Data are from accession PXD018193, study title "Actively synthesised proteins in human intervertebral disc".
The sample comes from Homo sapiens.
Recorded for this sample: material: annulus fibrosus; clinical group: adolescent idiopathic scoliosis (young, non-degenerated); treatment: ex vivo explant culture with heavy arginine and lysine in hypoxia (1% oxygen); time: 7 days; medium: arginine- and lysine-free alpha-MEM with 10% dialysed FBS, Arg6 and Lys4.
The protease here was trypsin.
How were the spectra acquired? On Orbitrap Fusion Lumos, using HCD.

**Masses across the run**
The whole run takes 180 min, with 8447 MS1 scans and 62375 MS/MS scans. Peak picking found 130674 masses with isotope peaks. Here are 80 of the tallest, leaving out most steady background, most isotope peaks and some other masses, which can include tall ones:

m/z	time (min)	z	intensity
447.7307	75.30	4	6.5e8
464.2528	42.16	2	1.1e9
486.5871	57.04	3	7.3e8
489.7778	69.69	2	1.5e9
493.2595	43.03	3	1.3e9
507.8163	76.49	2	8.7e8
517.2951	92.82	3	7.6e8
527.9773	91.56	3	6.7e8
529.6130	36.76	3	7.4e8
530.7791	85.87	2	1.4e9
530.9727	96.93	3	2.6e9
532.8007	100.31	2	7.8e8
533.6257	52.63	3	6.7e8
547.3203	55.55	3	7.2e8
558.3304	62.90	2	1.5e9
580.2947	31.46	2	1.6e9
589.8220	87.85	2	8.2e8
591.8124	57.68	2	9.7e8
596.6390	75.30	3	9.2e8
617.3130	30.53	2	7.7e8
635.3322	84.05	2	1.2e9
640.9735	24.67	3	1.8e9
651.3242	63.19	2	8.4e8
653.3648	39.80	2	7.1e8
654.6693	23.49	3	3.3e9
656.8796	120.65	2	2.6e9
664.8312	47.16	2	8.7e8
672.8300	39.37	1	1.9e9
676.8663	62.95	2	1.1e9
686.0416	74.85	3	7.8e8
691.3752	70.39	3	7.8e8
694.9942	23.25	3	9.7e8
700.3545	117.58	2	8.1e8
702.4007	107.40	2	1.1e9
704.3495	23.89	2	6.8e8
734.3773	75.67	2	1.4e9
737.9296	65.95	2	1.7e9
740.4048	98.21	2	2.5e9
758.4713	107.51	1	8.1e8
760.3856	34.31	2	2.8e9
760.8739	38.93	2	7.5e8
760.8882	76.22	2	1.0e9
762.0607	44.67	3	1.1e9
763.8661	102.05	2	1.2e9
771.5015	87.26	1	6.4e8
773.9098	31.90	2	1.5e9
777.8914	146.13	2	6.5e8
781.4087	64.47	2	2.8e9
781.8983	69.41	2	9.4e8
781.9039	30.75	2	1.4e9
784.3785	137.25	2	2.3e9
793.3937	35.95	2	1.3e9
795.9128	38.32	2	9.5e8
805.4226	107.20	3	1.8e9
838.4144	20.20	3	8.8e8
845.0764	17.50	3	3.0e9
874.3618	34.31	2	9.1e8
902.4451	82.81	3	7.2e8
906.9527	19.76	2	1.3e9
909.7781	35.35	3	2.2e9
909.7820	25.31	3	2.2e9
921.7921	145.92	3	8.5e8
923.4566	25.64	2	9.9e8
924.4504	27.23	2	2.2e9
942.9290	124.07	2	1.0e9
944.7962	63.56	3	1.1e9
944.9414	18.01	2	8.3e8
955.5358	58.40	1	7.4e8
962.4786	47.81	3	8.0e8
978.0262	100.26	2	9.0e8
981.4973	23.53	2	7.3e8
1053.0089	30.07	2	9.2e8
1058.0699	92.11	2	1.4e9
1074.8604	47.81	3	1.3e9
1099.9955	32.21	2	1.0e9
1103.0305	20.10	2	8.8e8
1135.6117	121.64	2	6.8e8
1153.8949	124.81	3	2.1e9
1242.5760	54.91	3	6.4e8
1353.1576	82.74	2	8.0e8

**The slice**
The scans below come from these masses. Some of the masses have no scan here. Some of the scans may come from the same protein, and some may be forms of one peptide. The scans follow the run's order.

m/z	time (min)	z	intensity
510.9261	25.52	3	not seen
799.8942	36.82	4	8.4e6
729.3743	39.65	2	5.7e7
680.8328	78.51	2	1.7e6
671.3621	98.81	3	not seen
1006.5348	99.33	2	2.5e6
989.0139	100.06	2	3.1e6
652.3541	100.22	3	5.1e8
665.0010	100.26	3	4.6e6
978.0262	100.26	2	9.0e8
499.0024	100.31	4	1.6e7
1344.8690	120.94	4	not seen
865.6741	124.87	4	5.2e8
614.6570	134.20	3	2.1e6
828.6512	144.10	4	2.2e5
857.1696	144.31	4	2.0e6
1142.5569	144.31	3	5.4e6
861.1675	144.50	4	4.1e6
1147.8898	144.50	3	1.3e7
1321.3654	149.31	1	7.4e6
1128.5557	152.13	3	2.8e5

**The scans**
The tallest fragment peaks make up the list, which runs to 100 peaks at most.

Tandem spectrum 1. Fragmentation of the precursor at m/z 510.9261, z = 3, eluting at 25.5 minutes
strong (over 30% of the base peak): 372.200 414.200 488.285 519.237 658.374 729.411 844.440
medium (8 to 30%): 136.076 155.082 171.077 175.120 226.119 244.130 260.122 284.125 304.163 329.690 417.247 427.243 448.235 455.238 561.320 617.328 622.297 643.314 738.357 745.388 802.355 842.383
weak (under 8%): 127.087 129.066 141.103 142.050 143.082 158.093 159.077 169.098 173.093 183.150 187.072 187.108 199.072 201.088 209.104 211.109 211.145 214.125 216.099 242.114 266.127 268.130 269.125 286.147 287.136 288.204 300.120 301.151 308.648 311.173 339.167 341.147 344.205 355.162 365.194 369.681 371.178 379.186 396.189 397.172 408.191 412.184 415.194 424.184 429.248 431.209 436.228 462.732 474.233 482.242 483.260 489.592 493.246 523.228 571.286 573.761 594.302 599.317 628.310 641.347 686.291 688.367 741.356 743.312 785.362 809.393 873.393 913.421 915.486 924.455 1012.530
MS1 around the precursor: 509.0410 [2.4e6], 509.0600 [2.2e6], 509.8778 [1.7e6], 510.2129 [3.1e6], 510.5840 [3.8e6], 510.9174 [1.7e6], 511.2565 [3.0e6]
Likeliest peptide: [Carbamidomethyl]-RSAM[Oxidation]PADAPLC[Carbamidomethyl]LR (0.70)
Assigned peaks:
| m/z | ion |
|---|---|
| 141.103 | internal PA-CO |
| 158.093 | y1-NH3 |
| 159.077 | internal SA |
| 169.098 | internal PA |
| 175.120 | y1 |
| 183.150 | internal PL-CO |
| 187.072 | internal AD |
| 211.145 | internal PL |
| 260.122 | b4(2+) |
| 284.125 | internal PAD |
| 288.204 | y2 |
| 308.648 | b5(2+) |
| 329.690 | y5(2+) |
| 344.205 | a3 |
| 355.162 | internal PADA |
| 371.178 | internal PLC[Carbamidomethyl] |
| 372.200 | b3 |
| 431.209 | y3-NH3 |
| 448.235 | y3 |
| 455.238 | b4-CH4SO |
| 489.592 | p-CH4SO(3+) |
| 519.237 | b4 |
| 561.320 | y4 |
| 571.286 | y10-H2O(2+) |
| 641.347 | y5-NH3 |
| 658.374 | y5 |
| 729.411 | y6 |
| 738.357 | b7-CH4SO |
| 802.355 | b7 |
| 809.393 | b8-CH4SO |
| 844.440 | y7 |
| 873.393 | b8 |
| 1012.530 | y9 |

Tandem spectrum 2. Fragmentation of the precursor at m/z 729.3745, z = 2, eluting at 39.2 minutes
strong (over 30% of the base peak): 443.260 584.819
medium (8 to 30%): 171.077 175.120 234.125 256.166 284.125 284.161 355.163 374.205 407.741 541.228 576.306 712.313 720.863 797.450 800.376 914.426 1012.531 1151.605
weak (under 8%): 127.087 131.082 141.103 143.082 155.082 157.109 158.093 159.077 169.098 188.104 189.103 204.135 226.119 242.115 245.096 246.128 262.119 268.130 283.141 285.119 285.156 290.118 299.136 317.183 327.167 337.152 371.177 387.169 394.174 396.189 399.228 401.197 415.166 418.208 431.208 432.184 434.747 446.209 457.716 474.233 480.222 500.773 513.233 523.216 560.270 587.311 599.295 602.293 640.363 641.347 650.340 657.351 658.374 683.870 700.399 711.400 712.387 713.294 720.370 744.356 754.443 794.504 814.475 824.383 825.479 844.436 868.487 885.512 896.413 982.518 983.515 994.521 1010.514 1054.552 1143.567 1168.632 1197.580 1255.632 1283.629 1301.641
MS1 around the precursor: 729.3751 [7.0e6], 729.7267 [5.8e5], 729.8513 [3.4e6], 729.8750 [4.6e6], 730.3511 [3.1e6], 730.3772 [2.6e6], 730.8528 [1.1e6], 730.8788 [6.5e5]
Likeliest peptide: not identified

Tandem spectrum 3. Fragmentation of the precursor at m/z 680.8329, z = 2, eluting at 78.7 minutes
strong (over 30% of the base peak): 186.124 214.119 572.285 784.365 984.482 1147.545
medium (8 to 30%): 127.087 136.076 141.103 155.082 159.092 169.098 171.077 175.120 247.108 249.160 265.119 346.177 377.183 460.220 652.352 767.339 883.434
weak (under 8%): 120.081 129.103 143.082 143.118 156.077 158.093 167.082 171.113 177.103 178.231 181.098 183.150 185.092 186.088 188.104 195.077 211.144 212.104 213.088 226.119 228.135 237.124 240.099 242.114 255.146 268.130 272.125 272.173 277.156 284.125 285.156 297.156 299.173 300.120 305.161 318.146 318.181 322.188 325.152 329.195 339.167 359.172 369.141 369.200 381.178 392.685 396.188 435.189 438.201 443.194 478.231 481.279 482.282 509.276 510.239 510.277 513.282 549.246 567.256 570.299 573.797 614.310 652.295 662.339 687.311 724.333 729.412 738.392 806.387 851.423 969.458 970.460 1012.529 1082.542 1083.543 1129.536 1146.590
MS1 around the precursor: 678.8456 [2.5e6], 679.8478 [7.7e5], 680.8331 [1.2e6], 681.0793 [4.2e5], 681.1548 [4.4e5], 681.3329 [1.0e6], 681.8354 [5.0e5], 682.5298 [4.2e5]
Likeliest peptide: NVYTVPDSYFR (0.99)
Assigned peaks:
| m/z | ion |
|---|---|
| 120.081 | imm. F |
| 136.076 | imm. Y |
| 158.093 | y1-NH3 |
| 175.120 | y1 |
| 185.092 | internal PD-CO |
| 186.124 | a2 |
| 213.088 | internal PD |
| 214.119 | b2 |
| 237.124 | internal YT-CO |
| 247.108 | internal YT-H2O |
| 265.119 | internal YT |
| 300.120 | internal PDS |
| 305.161 | y2-NH3 |
| 322.188 | y2 |
| 359.172 | b3-H2O |
| 377.183 | b3 |
| 392.685 | y6(2+) |
| 460.220 | b4-H2O |
| 478.231 | b4 |
| 572.285 | y4 |
| 687.311 | y5 |
| 767.339 | y6-NH3 |
| 784.365 | y6 |
| 883.434 | y7 |
| 984.482 | y8 |
| 1129.536 | y9-H2O |
| 1147.545 | y9 |

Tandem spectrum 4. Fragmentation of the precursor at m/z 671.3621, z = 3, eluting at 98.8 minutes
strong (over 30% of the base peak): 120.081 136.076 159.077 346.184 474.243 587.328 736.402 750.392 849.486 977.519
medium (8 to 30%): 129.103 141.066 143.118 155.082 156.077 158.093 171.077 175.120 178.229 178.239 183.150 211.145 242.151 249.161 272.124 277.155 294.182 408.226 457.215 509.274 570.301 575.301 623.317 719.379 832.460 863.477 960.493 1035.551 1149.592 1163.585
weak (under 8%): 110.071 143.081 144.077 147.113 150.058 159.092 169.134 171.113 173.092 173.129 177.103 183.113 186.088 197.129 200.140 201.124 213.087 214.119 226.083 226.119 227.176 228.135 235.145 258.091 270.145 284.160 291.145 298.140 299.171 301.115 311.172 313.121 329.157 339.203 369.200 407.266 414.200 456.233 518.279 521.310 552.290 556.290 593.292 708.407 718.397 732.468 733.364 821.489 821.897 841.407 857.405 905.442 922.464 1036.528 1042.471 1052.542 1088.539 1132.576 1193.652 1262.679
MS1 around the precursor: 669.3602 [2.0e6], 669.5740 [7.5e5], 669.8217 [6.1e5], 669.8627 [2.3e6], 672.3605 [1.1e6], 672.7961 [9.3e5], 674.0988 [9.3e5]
Likeliest peptide: IPPVNTNLE[Carbamidomethyl]NLYLQGNR (0.90)
Assigned peaks:
| m/z | ion |
|---|---|
| 136.076 | imm. Y |
| 158.093 | y1-NH3 |
| 169.134 | internal PV-CO |
| 175.120 | y1 |
| 183.150 | a2 |
| 186.088 | internal QG |
| 197.129 | internal PV |
| 200.140 | internal NL-CO |
| 211.145 | b2 |
| 214.119 | internal VN |
| 228.135 | internal NL |
| 242.151 | internal LQ |
| 249.161 | internal LY-CO |
| 277.155 | internal LY |
| 294.182 | internal PPV |
| 299.171 | internal LQG |
| 301.115 | internal E[Carbamidomethyl]N |
| 311.172 | internal PVN |
| 329.157 | y3-NH3 |
| 346.184 | y3 |
| 407.266 | b4 |
| 408.226 | internal PPVN |
| 414.200 | internal NLE[Carbamidomethyl] |
| 456.233 | y4-H2O |
| 457.215 | y4-NH3 |
| 474.243 | y4 |
| 509.274 | internal PPVNT |
| 521.310 | b5 |
| 570.301 | y5-NH3 |
| 587.328 | y5 |
| 623.317 | internal PPVNTN |
| 708.407 | a7 |
| 718.397 | b7-H2O |
| 719.379 | b7-NH3 |
| 733.364 | y6-NH3 |
| 736.402 | b7 |
| 750.392 | y6 |
| 821.489 | a8 |
| 832.460 | b8-NH3 |
| 849.486 | b8 |
| 863.477 | y7 |
| 960.493 | y8-NH3 |
| 977.519 | y8 |
| 1035.551 | b9 |
| 1132.576 | b10-NH3 |
| 1149.592 | b10 |
| 1163.585 | y9 |
| 1262.679 | b11 |

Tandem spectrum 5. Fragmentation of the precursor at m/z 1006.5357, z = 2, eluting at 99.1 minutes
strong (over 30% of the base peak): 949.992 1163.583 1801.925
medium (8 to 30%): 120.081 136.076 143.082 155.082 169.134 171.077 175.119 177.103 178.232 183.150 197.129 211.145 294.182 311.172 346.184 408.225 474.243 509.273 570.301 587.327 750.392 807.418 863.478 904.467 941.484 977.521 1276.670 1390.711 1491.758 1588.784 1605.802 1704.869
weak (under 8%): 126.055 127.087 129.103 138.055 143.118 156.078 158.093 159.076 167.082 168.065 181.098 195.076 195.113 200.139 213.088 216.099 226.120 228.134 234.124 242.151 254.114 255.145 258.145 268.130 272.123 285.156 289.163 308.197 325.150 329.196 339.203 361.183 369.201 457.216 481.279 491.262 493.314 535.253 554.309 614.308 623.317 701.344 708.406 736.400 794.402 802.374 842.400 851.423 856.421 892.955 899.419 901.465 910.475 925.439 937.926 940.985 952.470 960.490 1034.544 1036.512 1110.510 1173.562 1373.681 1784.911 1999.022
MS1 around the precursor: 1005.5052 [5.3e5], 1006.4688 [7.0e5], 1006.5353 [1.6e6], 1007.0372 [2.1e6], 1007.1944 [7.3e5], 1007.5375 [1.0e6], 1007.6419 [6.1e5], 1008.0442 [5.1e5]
The same neutral mass as scan 4, at another charge and at about the same time. Shared peaks include scan 4's y1, y3, y4, y5, y6, y7, y8 and y9.
Likeliest peptide: IPPVNTNLE[Carbamidomethyl]NLYLQGNR (0.75)
Assigned peaks:
| m/z | ion |
|---|---|
| 136.076 | imm. Y |
| 158.093 | y1-NH3 |
| 169.134 | internal PV-CO |
| 175.119 | y1 |
| 183.150 | a2 |
| 195.113 | internal PP |
| 197.129 | internal PV |
| 200.139 | internal NL-CO |
| 211.145 | b2 |
| 216.099 | internal NT |
| 228.134 | internal NL |
| 242.151 | internal LQ |
| 289.163 | y2 |
| 294.182 | internal PPV |
| 308.197 | b3 |
| 311.172 | internal PVN |
| 346.184 | y3 |
| 408.225 | internal PPVN |
| 457.216 | y4-NH3 |
| 474.243 | y4 |
| 509.273 | internal PPVNT |
| 570.301 | y5-NH3 |
| 587.327 | y5 |
| 623.317 | internal PPVNTN |
| 708.406 | a7 |
| 736.400 | b7 |
| 750.392 | y6 |
| 794.402 | y13-H2O(2+) |
| 863.478 | y7 |
| 892.955 | y15-NH3(2+) |
| 901.465 | y15(2+) |
| 940.985 | y16-H2O(2+) |
| 941.484 | y16-NH3(2+) |
| 949.992 | y16(2+) |
| 960.490 | y8-NH3 |
| 977.521 | y8 |
| 1163.583 | y9 |
| 1276.670 | y10 |
| 1373.681 | y11-NH3 |
| 1390.711 | y11 |
| 1491.758 | y12 |
| 1588.784 | y13-NH3 |
| 1605.802 | y13 |
| 1704.869 | y14 |
| 1784.911 | y15-NH3 |
| 1801.925 | y15 |

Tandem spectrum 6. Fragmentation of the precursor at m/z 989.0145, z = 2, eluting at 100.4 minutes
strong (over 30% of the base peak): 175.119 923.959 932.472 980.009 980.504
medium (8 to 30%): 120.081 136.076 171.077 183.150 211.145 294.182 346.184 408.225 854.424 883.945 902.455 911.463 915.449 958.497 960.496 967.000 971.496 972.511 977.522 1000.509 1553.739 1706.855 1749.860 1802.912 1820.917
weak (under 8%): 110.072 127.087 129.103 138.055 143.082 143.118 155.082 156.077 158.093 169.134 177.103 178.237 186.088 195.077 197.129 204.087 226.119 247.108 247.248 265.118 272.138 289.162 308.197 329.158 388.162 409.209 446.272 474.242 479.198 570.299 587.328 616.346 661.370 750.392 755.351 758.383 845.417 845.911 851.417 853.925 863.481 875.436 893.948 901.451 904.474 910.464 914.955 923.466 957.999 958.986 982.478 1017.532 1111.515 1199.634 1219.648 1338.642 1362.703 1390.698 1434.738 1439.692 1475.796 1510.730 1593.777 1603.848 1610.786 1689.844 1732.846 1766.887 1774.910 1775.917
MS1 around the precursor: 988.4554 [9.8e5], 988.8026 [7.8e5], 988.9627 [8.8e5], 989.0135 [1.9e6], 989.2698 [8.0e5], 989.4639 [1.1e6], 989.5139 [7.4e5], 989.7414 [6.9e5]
Likeliest peptide: unidentified

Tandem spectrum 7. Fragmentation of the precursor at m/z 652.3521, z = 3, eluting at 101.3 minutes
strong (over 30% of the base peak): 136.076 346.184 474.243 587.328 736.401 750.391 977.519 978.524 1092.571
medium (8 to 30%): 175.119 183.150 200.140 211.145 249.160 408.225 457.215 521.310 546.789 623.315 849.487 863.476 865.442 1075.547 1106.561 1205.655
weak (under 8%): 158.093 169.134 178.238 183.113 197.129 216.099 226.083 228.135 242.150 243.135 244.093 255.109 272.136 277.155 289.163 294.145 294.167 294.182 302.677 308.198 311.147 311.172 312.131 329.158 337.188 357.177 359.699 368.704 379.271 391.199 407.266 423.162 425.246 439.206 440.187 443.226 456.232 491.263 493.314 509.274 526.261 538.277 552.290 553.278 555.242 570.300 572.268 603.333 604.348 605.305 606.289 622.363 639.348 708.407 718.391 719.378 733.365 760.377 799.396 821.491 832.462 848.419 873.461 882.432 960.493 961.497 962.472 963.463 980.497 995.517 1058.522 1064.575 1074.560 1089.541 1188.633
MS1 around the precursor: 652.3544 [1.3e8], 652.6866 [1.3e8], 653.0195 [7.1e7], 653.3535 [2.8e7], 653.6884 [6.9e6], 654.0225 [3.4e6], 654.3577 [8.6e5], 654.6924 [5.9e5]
Compared with scan 4, this peptide measures about 57.03 Da lighter. Recurring here: that scan's b8, y1, y3, y4, y5, y6, y7 and y8. Shifted by that mass: that scan's b9 to 978.524, b10 to 1092.571, b11 to 1205.655, y9 to 1106.561.
Likeliest peptide: IPPVNTNLENLYLQGNR (0.95); PIPVNTNLENLYLQGNR (0.05)
Two adjacent residues could be the other way round.
Assigned peaks for the first candidate:
| m/z | ion |
|---|---|
| 136.076 | imm. Y |
| 158.093 | y1-NH3 |
| 169.134 | internal PV-CO |
| 175.119 | y1 |
| 183.150 | a2 |
| 197.129 | internal PV |
| 200.140 | internal NL-CO |
| 211.145 | b2 |
| 216.099 | internal NT |
| 226.083 | internal EN-H2O |
| 228.135 | internal NL |
| 242.150 | internal LQ |
| 243.135 | internal LE |
| 244.093 | internal EN |
| 249.160 | internal LY-CO |
| 272.136 | y2-NH3 |
| 277.155 | internal LY |
| 289.163 | y2 |
| 294.167 | y5(2+) |
| 294.182 | internal PPV |
| 308.198 | b3 |
| 311.172 | internal PVN |
| 329.158 | y3-NH3 |
| 346.184 | y3 |
| 357.177 | internal NLE |
| 379.271 | a4 |
| 391.199 | internal NLY |
| 407.266 | b4 |
| 408.225 | internal PPVN |
| 443.226 | internal NTNL |
| 456.232 | y4-H2O |
| 457.215 | y4-NH3 |
| 474.243 | y4 |
| 493.314 | a5 |
| 509.274 | internal PPVNT |
| 521.310 | b5 |
| 526.261 | internal PVNTN |
| 570.300 | y5-NH3 |
| 587.328 | y5 |
| 604.348 | b6-H2O |
| 622.363 | b6 |
| 623.315 | internal PPVNTN |
| 639.348 | internal PVNTNL |
| 708.407 | a7 |
| 718.391 | b7-H2O |
| 719.378 | b7-NH3 |
| 733.365 | y6-NH3 |
| 736.401 | b7 |
| 750.391 | y6 |
| 821.491 | a8 |
| 832.462 | b8-NH3 |
| 849.487 | b8 |
| 863.476 | y7 |
| 960.493 | y8-NH3 |
| 961.497 | b9-NH3 |
| 977.519 | y8 |
| 978.524 | b9 |
| 1064.575 | a10 |
| 1074.560 | b10-H2O |
| 1075.547 | b10-NH3 |
| 1089.541 | y9-NH3 |
| 1092.571 | b10 |
| 1106.561 | y9 |
| 1188.633 | b11-NH3 |
| 1205.655 | b11 |

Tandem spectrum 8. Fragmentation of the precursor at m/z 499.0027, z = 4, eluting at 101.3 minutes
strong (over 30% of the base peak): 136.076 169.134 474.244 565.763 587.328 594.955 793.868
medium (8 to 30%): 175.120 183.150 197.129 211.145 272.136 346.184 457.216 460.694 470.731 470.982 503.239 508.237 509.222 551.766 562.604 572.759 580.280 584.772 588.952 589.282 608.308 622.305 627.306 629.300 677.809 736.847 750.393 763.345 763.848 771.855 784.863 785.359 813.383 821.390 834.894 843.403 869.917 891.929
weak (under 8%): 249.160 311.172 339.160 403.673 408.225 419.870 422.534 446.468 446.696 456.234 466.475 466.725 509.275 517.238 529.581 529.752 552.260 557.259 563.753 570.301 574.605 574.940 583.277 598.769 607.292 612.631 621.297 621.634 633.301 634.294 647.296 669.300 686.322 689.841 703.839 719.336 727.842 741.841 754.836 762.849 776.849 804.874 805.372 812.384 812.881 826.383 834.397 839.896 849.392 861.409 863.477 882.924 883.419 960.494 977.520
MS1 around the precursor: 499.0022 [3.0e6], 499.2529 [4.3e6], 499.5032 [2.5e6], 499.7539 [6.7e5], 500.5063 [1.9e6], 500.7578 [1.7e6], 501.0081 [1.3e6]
Against scan 4, the neutral mass is about 19.08 Da lighter. The peaks in common include scan 4's b2, y1, y3, y4, y5, y6, y7 and y8.
Likeliest peptide: IPPVNTNLENLYLQGNR + a calcium ion in place of two protons (+37.947 Da) (site open) (0.90)
Assigned peaks:
| m/z | ion |
|---|---|
| 136.076 | imm. Y |
| 175.120 | y1 |
| 183.150 | a2 |
| 211.145 | b2 |
| 272.136 | y2-NH3 |
| 311.172 | internal PVN |
| 346.184 | y3 |
| 408.225 | internal PPVN |
| 446.468 | y15(4+) |
| 456.234 | y4-H2O |
| 457.216 | y4-NH3 |
| 470.731 | y16(4+) |
| 470.982 | y16(4+) M+1 |
| 474.244 | y4 |
| 509.275 | internal PPVNT |
| 563.753 | y9-H2O(2+) |
| 570.301 | y5-NH3 |
| 572.759 | y9(2+) |
| 587.328 | y5 |
| 629.300 | y10(2+) |
| 677.809 | y11-NH3(2+) |
| 686.322 | y11(2+) |
| 727.842 | y12-H2O(2+) |
| 736.847 | y12(2+) |
| 750.393 | y6 |
| 784.863 | y13-H2O(2+) |
| 785.359 | y13-NH3(2+) |
| 793.868 | y13(2+) |
| 834.397 | y14-H2O(2+) |
| 834.894 | y14-NH3(2+) |
| 843.403 | y14(2+) |
| 863.477 | y7 |
| 882.924 | y15-H2O(2+) |
| 883.419 | y15-NH3(2+) |
| 891.929 | y15(2+) |
| 960.494 | y8-NH3 |
| 977.520 | y8 |

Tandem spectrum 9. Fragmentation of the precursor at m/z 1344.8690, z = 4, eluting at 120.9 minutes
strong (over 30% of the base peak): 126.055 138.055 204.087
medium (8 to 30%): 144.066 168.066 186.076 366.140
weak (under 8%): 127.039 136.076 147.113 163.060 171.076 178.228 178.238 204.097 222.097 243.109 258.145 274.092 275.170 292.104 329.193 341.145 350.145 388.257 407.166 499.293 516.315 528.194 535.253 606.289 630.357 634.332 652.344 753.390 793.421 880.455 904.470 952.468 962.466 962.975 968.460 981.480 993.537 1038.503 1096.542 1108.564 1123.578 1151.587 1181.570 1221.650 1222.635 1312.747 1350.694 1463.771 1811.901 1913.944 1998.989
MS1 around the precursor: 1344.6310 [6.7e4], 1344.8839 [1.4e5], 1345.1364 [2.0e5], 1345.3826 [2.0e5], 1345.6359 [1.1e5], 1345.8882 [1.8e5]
Likeliest peptide: unassigned

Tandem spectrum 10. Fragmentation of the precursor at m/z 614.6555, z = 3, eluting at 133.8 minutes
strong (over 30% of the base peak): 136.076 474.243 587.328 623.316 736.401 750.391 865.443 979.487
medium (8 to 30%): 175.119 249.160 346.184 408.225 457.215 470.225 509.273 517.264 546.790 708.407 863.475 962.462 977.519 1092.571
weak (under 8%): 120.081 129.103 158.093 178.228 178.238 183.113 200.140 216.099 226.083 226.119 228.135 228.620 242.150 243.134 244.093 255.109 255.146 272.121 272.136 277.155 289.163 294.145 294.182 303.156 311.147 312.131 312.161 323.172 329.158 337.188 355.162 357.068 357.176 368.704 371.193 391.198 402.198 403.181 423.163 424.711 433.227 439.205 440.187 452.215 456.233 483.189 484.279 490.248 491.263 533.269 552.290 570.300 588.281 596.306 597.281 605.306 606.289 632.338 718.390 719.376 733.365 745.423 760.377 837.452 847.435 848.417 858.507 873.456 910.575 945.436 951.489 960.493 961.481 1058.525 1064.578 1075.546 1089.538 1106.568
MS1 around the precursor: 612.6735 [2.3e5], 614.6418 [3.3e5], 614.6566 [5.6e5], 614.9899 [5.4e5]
Relative to scan 7, this peptide measures about 113.09 Da lighter. The peaks in common include scan 7's y2, y3, y4, y5, y6, y7, y8 and y9. Moved by the same mass: scan 7's b4 to 294.182 (b3 here), b5 to 408.225 (b4 here), b6 to 509.273 (b5 here), b7 to 623.316 (b6 here), b8 to 736.401 (b7 here).
Likeliest peptide: PPVNTNLENLYLQGNR (0.99)
Assigned peaks:
| m/z | ion |
|---|---|
| 136.076 | imm. Y |
| 158.093 | y1-NH3 |
| 175.119 | y1 |
| 200.140 | internal NL-CO |
| 216.099 | internal NT |
| 226.083 | internal EN-H2O |
| 228.135 | internal NL |
| 242.150 | internal LQ |
| 243.134 | internal LE |
| 244.093 | internal EN |
| 249.160 | internal LY-CO |
| 272.136 | y2-NH3 |
| 277.155 | internal LY |
| 289.163 | y2 |
| 294.182 | b3 |
| 329.158 | y3-NH3 |
| 346.184 | y3 |
| 357.176 | internal NLE |
| 391.198 | b4-NH3 |
| 408.225 | b4 |
| 456.233 | y4-H2O |
| 457.215 | y4-NH3 |
| 474.243 | y4 |
| 491.263 | b5-H2O |
| 509.273 | b5 |
| 570.300 | y5-NH3 |
| 587.328 | y5 |
| 605.306 | b6-H2O |
| 606.289 | b6-NH3 |
| 623.316 | b6 |
| 708.407 | a7 |
| 718.390 | b7-H2O |
| 719.376 | b7-NH3 |
| 733.365 | y6-NH3 |
| 736.401 | b7 |
| 750.391 | y6 |
| 837.452 | a8 |
| 847.435 | b8-H2O |
| 848.417 | b8-NH3 |
| 863.475 | y7 |
| 865.443 | b8 |
| 951.489 | a9 |
| 960.493 | y8-NH3 |
| 961.481 | b9-H2O |
| 962.462 | b9-NH3 |
| 977.519 | y8 |
| 979.487 | b9 |
| 1064.578 | a10 |
| 1075.546 | b10-NH3 |
| 1089.538 | y9-NH3 |
| 1092.571 | b10 |
| 1106.568 | y9 |

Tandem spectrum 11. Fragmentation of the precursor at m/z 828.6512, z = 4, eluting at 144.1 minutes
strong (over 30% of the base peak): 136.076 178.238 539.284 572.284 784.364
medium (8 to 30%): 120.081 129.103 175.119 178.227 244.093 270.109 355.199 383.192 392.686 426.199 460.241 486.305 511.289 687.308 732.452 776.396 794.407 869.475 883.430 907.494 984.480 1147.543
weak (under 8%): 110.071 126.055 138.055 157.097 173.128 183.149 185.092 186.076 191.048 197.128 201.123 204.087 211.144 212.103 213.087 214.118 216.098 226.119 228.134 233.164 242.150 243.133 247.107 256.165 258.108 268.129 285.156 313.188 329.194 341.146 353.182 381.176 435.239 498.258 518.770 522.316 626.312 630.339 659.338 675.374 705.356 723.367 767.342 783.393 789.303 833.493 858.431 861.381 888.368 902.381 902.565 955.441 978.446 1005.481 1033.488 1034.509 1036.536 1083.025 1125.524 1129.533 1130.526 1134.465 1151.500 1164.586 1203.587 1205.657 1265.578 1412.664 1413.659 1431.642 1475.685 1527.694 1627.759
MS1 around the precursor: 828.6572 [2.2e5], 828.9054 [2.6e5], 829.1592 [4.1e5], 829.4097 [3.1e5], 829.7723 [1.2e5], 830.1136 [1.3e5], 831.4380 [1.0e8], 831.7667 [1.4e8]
Against scan 3, the neutral mass is about 1950.92 Da heavier. Shared peaks include scan 3's y1, y4, y5, y6, y6(2+), y7, y8 and y9.
Likeliest peptide: [Carbamidomethyl]-VPDGLPSALEQLYMEHNNVYTVPDSYFR (0.75)
Assigned peaks:
| m/z | ion |
|---|---|
| 110.071 | imm. H |
| 120.081 | imm. F |
| 129.103 | a1 |
| 136.076 | imm. Y |
| 157.097 | b1 |
| 173.128 | internal TV-CO |
| 175.119 | y1 |
| 183.149 | internal LP-CO |
| 185.092 | internal PS |
| 197.128 | internal VP |
| 201.123 | internal TV |
| 211.144 | internal LP |
| 213.087 | internal PD |
| 214.118 | internal NV |
| 242.150 | internal QL |
| 243.133 | internal LE |
| 258.108 | internal EQ |
| 270.109 | internal PDG |
| 355.199 | internal GLPS |
| 383.192 | internal PDGL |
| 392.686 | y6(2+) |
| 426.199 | b4 |
| 498.258 | internal PSALE |
| 511.289 | a5 |
| 539.284 | b5 |
| 572.284 | y4 |
| 626.312 | internal PSALEQ |
| 687.308 | y5 |
| 705.356 | b7-H2O |
| 723.367 | b7 |
| 767.342 | y6-NH3 |
| 776.396 | b8-H2O |
| 784.364 | y6 |
| 794.407 | b8 |
| 883.430 | y7 |
| 907.494 | b9 |
| 984.480 | y8 |
| 1033.488 | b18(2+) |
| 1036.536 | b10 |
| 1083.025 | b19(2+) |
| 1129.533 | y9-H2O |
| 1130.526 | y9-NH3 |
| 1147.543 | y9 |
| 1164.586 | b11 |

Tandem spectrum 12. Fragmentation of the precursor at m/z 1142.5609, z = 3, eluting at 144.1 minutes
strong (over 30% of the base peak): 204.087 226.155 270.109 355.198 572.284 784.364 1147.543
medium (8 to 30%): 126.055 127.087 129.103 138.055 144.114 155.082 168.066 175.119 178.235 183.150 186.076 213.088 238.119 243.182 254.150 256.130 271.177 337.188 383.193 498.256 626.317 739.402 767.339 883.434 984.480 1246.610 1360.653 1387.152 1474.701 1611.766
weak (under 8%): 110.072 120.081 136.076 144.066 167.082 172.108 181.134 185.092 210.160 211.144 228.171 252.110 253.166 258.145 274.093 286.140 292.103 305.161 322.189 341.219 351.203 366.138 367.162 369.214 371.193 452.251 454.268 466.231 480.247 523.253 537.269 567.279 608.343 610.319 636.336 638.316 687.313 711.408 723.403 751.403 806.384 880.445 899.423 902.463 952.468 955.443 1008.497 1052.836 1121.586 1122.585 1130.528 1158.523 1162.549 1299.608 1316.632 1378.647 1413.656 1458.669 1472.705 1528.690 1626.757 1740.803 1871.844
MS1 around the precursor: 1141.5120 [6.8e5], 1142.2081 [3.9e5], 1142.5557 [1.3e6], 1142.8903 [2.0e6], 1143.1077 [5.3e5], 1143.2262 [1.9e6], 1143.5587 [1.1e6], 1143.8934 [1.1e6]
Relative to scan 3, this peptide measures about 2065.01 Da heavier. The peaks in common include scan 3's y1, y2, y4, y5, y6, y7, y8 and y9.
Likeliest peptide: [Carbamyl]-KVPDGLPSALEQLYMEHNNVYTVPDSYFR (0.90)
Assigned peaks:
| m/z | ion |
|---|---|
| 110.072 | imm. H |
| 120.081 | imm. F |
| 127.087 | b2-H2O(2+) |
| 136.076 | imm. Y |
| 144.114 | a1 |
| 167.082 | internal PS-H2O |
| 172.108 | b1 |
| 175.119 | y1 |
| 183.150 | internal LP-CO |
| 185.092 | internal PS |
| 211.144 | internal LP |
| 213.088 | internal PD |
| 238.119 | internal PSA-H2O |
| 243.182 | a2 |
| 252.110 | internal HN |
| 253.166 | b2-H2O |
| 254.150 | b2-NH3 |
| 256.130 | internal PSA |
| 270.109 | internal PDG |
| 271.177 | b2 |
| 286.140 | internal DGL |
| 305.161 | y2-NH3 |
| 322.189 | y2 |
| 351.203 | b3-NH3 |
| 355.198 | internal GLPS |
| 369.214 | internal LPSA |
| 371.193 | internal LEQ |
| 383.193 | internal PDGL |
| 466.231 | b4-NH3 |
| 480.247 | internal PDGLP |
| 498.256 | internal PSALE |
| 523.253 | b5-NH3 |
| 567.279 | internal PDGLPS |
| 572.284 | y4 |
| 626.317 | internal PSALEQ |
| 636.336 | b6-NH3 |
| 687.313 | y5 |
| 767.339 | y6-NH3 |
| 784.364 | y6 |
| 806.384 | y13(2+) |
| 883.434 | y7 |
| 984.480 | y8 |
| 1130.528 | y9-NH3 |
| 1147.543 | y9 |
| 1246.610 | y10 |
| 1360.653 | y11 |
| 1378.647 | y23-NH3(2+) |
| 1387.152 | y23(2+) |
| 1474.701 | y12 |
| 1611.766 | y13 |
| 1740.803 | y14 |
| 1871.844 | y15 |

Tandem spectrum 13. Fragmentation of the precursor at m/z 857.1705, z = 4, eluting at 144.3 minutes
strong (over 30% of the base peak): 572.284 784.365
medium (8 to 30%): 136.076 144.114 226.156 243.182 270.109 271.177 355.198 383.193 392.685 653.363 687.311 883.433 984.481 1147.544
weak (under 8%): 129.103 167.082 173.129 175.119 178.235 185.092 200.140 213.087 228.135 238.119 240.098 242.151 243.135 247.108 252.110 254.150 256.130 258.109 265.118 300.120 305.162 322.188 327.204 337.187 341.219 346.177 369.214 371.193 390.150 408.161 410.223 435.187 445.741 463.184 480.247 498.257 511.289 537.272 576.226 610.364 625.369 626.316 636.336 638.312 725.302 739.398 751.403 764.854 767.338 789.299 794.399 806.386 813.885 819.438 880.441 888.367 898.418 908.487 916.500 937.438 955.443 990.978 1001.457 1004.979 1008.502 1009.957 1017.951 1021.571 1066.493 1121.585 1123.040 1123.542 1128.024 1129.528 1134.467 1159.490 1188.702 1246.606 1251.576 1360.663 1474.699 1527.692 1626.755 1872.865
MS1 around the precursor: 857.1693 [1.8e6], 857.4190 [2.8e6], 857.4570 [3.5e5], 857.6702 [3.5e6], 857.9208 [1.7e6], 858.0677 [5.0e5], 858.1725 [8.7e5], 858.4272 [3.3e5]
Same neutral mass as scan 12, in a different charge state and at about the same time. Recurring here: that scan's y6, y7, y8, y9, y10, y11, y12 and y13(2+).
Likeliest peptide: [Carbamyl]-KVPDGLPSALEQLYMEHNNVYTVPDSYFR (0.85)
Assigned peaks:
| m/z | ion |
|---|---|
| 136.076 | imm. Y |
| 144.114 | a1 |
| 167.082 | internal PS-H2O |
| 175.119 | y1 |
| 185.092 | internal PS |
| 213.087 | internal PD |
| 238.119 | internal PSA-H2O |
| 240.098 | internal EQ-H2O |
| 242.151 | internal QL |
| 243.135 | internal LE |
| 243.182 | a2 |
| 247.108 | internal YT-H2O |
| 252.110 | internal HN |
| 254.150 | b2-NH3 |
| 256.130 | internal PSA |
| 258.109 | internal EQ |
| 265.118 | internal YT |
| 270.109 | internal PDG |
| 271.177 | b2 |
| 300.120 | internal PDS |
| 305.162 | y2-NH3 |
| 322.188 | y2 |
| 355.198 | internal GLPS |
| 369.214 | internal LPSA |
| 371.193 | internal LEQ |
| 383.193 | internal PDGL |
| 392.685 | y6(2+) |
| 410.223 | b8-H2O(2+) |
| 445.741 | b9-H2O(2+) |
| 463.184 | internal PDSY |
| 480.247 | internal PDGLP |
| 498.257 | internal PSALE |
| 511.289 | b10(2+) |
| 572.284 | y4 |
| 625.369 | a6 |
| 626.316 | internal PSALEQ |
| 636.336 | b6-NH3 |
| 653.363 | b6 |
| 687.311 | y5 |
| 767.338 | y6-NH3 |
| 784.365 | y6 |
| 806.386 | y13(2+) |
| 819.438 | b8-H2O |
| 883.433 | y7 |
| 908.487 | b9 |
| 984.481 | y8 |
| 1017.951 | y16(2+) |
| 1021.571 | b10 |
| 1129.528 | y9-H2O |
| 1147.544 | y9 |
| 1246.606 | y10 |
| 1360.663 | y11 |
| 1474.699 | y12 |

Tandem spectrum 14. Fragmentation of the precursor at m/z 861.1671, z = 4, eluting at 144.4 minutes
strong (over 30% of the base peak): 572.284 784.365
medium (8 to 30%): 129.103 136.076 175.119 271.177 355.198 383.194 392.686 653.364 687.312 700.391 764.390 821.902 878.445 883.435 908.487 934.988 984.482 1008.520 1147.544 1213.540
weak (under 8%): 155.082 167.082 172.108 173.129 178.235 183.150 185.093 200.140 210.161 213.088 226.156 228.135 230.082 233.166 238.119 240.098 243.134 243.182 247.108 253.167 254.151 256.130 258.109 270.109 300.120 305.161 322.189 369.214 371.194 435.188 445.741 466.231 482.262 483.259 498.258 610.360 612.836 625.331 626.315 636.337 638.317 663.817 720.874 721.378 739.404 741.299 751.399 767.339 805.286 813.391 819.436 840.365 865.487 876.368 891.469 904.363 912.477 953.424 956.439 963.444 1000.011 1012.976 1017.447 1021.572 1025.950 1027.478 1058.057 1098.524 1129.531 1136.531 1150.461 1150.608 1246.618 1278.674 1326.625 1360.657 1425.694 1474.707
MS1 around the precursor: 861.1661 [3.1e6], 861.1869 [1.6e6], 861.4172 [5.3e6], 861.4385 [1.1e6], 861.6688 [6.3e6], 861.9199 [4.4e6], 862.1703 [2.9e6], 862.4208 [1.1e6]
Against scan 12, this peptide measures about 15.98 Da heavier. The peaks in common include that scan's y5, y6, y7, y8, y9, y10, y11 and y12.
Likeliest peptide: [Carbamyl]-KVPDGLPSALEQLYM[Oxidation]EHNNVYTVPDSYFR (0.90)
Assigned peaks:
| m/z | ion |
|---|---|
| 136.076 | imm. Y |
| 167.082 | internal PS-H2O |
| 172.108 | b1 |
| 175.119 | y1 |
| 185.093 | internal PS |
| 213.088 | internal PD |
| 238.119 | internal PSA-H2O |
| 240.098 | internal EQ-H2O |
| 243.134 | internal LE |
| 243.182 | a2 |
| 253.167 | b2-H2O |
| 254.151 | b2-NH3 |
| 256.130 | internal PSA |
| 258.109 | internal EQ |
| 270.109 | internal PDG |
| 271.177 | b2 |
| 300.120 | internal PDS |
| 305.161 | y2-NH3 |
| 322.189 | y2 |
| 355.198 | internal GLPS |
| 369.214 | internal LPSA |
| 371.194 | internal LEQ |
| 383.194 | internal PDGL |
| 392.686 | y6(2+) |
| 445.741 | b9-H2O(2+) |
| 466.231 | b4-NH3 |
| 483.259 | b4 |
| 498.258 | internal PSALE |
| 572.284 | y4 |
| 626.315 | internal PSALEQ |
| 636.337 | b6-NH3 |
| 653.364 | b6 |
| 687.312 | y5 |
| 767.339 | y6-NH3 |
| 784.365 | y6 |
| 819.436 | b8-H2O |
| 883.435 | y7 |
| 908.487 | b9 |
| 984.482 | y8 |
| 1017.447 | y16-NH3(2+) |
| 1021.572 | b10 |
| 1025.950 | y16(2+) |
| 1098.524 | b19(2+) |
| 1129.531 | y9-H2O |
| 1147.544 | y9 |
| 1150.608 | b11 |
| 1246.618 | y10 |
| 1278.674 | b12 |
| 1360.657 | y11 |
| 1474.707 | y12 |

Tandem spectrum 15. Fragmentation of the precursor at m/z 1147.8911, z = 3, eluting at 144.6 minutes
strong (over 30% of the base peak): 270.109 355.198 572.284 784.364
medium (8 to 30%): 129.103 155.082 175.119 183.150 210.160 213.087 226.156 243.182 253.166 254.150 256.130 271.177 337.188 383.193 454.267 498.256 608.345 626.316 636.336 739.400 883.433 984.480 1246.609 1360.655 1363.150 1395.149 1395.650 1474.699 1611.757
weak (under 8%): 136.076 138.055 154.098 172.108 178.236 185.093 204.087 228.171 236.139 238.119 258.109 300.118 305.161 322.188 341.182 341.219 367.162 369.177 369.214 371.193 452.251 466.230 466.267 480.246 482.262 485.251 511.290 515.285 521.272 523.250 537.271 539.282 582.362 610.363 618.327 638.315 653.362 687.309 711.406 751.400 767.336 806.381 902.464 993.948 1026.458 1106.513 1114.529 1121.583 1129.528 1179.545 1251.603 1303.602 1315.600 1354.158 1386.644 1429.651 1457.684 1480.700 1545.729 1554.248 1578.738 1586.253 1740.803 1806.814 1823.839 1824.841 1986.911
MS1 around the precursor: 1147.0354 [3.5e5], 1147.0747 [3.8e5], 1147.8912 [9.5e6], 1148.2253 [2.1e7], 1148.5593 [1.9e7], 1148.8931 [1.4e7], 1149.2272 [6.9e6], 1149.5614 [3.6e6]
Same neutral mass as scan 14, in a different charge state and at about the same time. Shared peaks include scan 14's y4, y5, y6, y7, y8, y10, y11 and y12.
Likeliest peptide: [Carbamyl]-KVPDGLPSALEQLYM[Oxidation]EHNNVYTVPDSYFR (0.85); [Carbamyl]-KVPDGLP[Oxidation]SALEQLYMEHNNVYTVPDSYFR (0.05)
The doubt is over which residue is modified.
Assigned peaks for the first candidate:
| m/z | ion |
|---|---|
| 136.076 | imm. Y |
| 172.108 | b1 |
| 175.119 | y1 |
| 185.093 | internal PS |
| 213.087 | internal PD |
| 238.119 | internal PSA-H2O |
| 243.182 | a2 |
| 253.166 | b2-H2O |
| 254.150 | b2-NH3 |
| 256.130 | internal PSA |
| 258.109 | internal EQ |
| 270.109 | internal PDG |
| 271.177 | b2 |
| 300.118 | internal PDS |
| 305.161 | y2-NH3 |
| 322.188 | y2 |
| 355.198 | internal GLPS |
| 369.177 | internal VPDG |
| 369.214 | internal LPSA |
| 371.193 | internal LEQ |
| 383.193 | internal PDGL |
| 466.230 | b4-NH3 |
| 480.246 | internal PDGLP |
| 485.251 | y3 |
| 498.256 | internal PSALE |
| 511.290 | b10(2+) |
| 523.250 | b5-NH3 |
| 572.284 | y4 |
| 626.316 | internal PSALEQ |
| 636.336 | b6-NH3 |
| 653.362 | b6 |
| 687.309 | y5 |
| 767.336 | y6-NH3 |
| 784.364 | y6 |
| 806.381 | y13(2+) |
| 883.433 | y7 |
| 984.480 | y8 |
| 1129.528 | y9-H2O |
| 1246.609 | y10 |
| 1360.655 | y11 |
| 1363.150 | y23-CH4SO(2+) |
| 1386.644 | y23-NH3(2+) |
| 1395.149 | y23(2+) |
| 1395.650 | y23(2+) M+1 |
| 1457.684 | y12-NH3 |
| 1474.699 | y12 |
| 1554.248 | y27-CH4SO(2+) |
| 1586.253 | y27(2+) |
| 1611.757 | y13 |
| 1740.803 | y14 |
| 1823.839 | y15-CH4SO |
| 1824.841 | y15-CH4SO M+1 |
| 1986.911 | y16-CH4SO |

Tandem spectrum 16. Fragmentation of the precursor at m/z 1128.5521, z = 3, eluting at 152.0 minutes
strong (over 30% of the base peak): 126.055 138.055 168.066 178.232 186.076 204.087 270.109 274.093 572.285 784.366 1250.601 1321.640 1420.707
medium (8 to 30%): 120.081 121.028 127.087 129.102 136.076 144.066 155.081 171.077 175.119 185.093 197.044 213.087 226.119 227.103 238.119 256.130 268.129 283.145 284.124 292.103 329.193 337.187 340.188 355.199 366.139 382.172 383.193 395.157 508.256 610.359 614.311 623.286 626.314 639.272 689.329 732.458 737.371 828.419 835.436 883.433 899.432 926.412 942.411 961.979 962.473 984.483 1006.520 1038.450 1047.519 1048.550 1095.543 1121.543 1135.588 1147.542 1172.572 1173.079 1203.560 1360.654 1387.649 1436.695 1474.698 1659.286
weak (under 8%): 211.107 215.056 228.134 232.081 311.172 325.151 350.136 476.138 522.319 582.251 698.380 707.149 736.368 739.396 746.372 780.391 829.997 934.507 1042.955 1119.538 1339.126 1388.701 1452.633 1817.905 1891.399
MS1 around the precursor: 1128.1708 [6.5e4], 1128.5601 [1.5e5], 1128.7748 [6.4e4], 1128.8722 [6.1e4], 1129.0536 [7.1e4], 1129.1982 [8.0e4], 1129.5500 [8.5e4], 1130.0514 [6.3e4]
Relative to scan 13, this peptide measures about 42.02 Da lighter. Shared peaks include that scan's y1, y4, y6, y7, y8, y9, y11 and y12.
Likeliest peptide: KVPDGLPSALEQ[Deamidated]LYMEHNNVYTVPDSYFR (0.75); KVPDGLPSALEQLYMEHN[Deamidated]NVYTVPDSYFR (0.05)
The doubt is over which residue is modified.
Assigned peaks for the first candidate:
| m/z | ion |
|---|---|
| 120.081 | imm. F |
| 136.076 | imm. Y |
| 175.119 | y1 |
| 572.285 | y4 |
| 610.359 | b6 |
| 784.366 | y6 |
| 883.433 | y7 |
| 984.483 | y8 |
| 1147.542 | y9 |
| 1339.126 | y22(2+) |
| 1360.654 | y11 |
| 1387.649 | y23(2+) |
| 1474.698 | y12 |

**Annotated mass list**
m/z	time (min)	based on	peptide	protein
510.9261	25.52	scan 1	[Carbamidomethyl]-RSAM[Oxidation]PADAPLC[Carbamidomethyl]LR (uncertain)	FMOD, if the peptide is right
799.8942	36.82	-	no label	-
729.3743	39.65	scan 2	no label	-
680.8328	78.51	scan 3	NVYTVPDSYFR	FMOD
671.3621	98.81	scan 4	IPPVNTNLE[Carbamidomethyl]NLYLQGNR	FMOD
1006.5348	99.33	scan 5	IPPVNTNLE[Carbamidomethyl]NLYLQGNR (uncertain)	FMOD, if the peptide is right
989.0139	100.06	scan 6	no label	-
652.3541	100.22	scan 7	IPPVNTNLENLYLQGNR	FMOD
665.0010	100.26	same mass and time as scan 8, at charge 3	IPPVNTNLENLYLQGNR + a calcium ion in place of two protons (+37.947 Da) (site open)	FMOD
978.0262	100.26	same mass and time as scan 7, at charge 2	IPPVNTNLENLYLQGNR	FMOD
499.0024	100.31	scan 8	IPPVNTNLENLYLQGNR + a calcium ion in place of two protons (+37.947 Da) (site open)	FMOD
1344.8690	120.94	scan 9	no label	-
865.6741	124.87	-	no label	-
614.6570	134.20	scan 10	PPVNTNLENLYLQGNR	FMOD
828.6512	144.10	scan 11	[Carbamidomethyl]-VPDGLPSALEQLYMEHNNVYTVPDSYFR (uncertain)	FMOD, if the peptide is right
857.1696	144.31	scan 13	[Carbamyl]-KVPDGLPSALEQLYMEHNNVYTVPDSYFR	FMOD
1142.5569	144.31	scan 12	[Carbamyl]-KVPDGLPSALEQLYMEHNNVYTVPDSYFR	FMOD
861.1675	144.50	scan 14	[Carbamyl]-KVPDGLPSALEQLYM[Oxidation]EHNNVYTVPDSYFR	FMOD
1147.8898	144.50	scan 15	[Carbamyl]-KVPDGLPSALEQLYM[Oxidation]EHNNVYTVPDSYFR (site uncertain)	FMOD
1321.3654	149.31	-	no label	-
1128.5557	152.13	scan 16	KVPDGLPSALEQ[Deamidated]LYMEHNNVYTVPDSYFR (uncertain)	FMOD, if the peptide is right

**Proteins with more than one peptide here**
- Scans 3, 4, 7, 8, 10, 12, 13, 14 and 15: 4 peptides of Fibromodulin (FMOD, Q06828). These scans cover residues 237-265 and 308-324 of its 376 residues. Scans 1, 5, 11 and 16 may belong here too.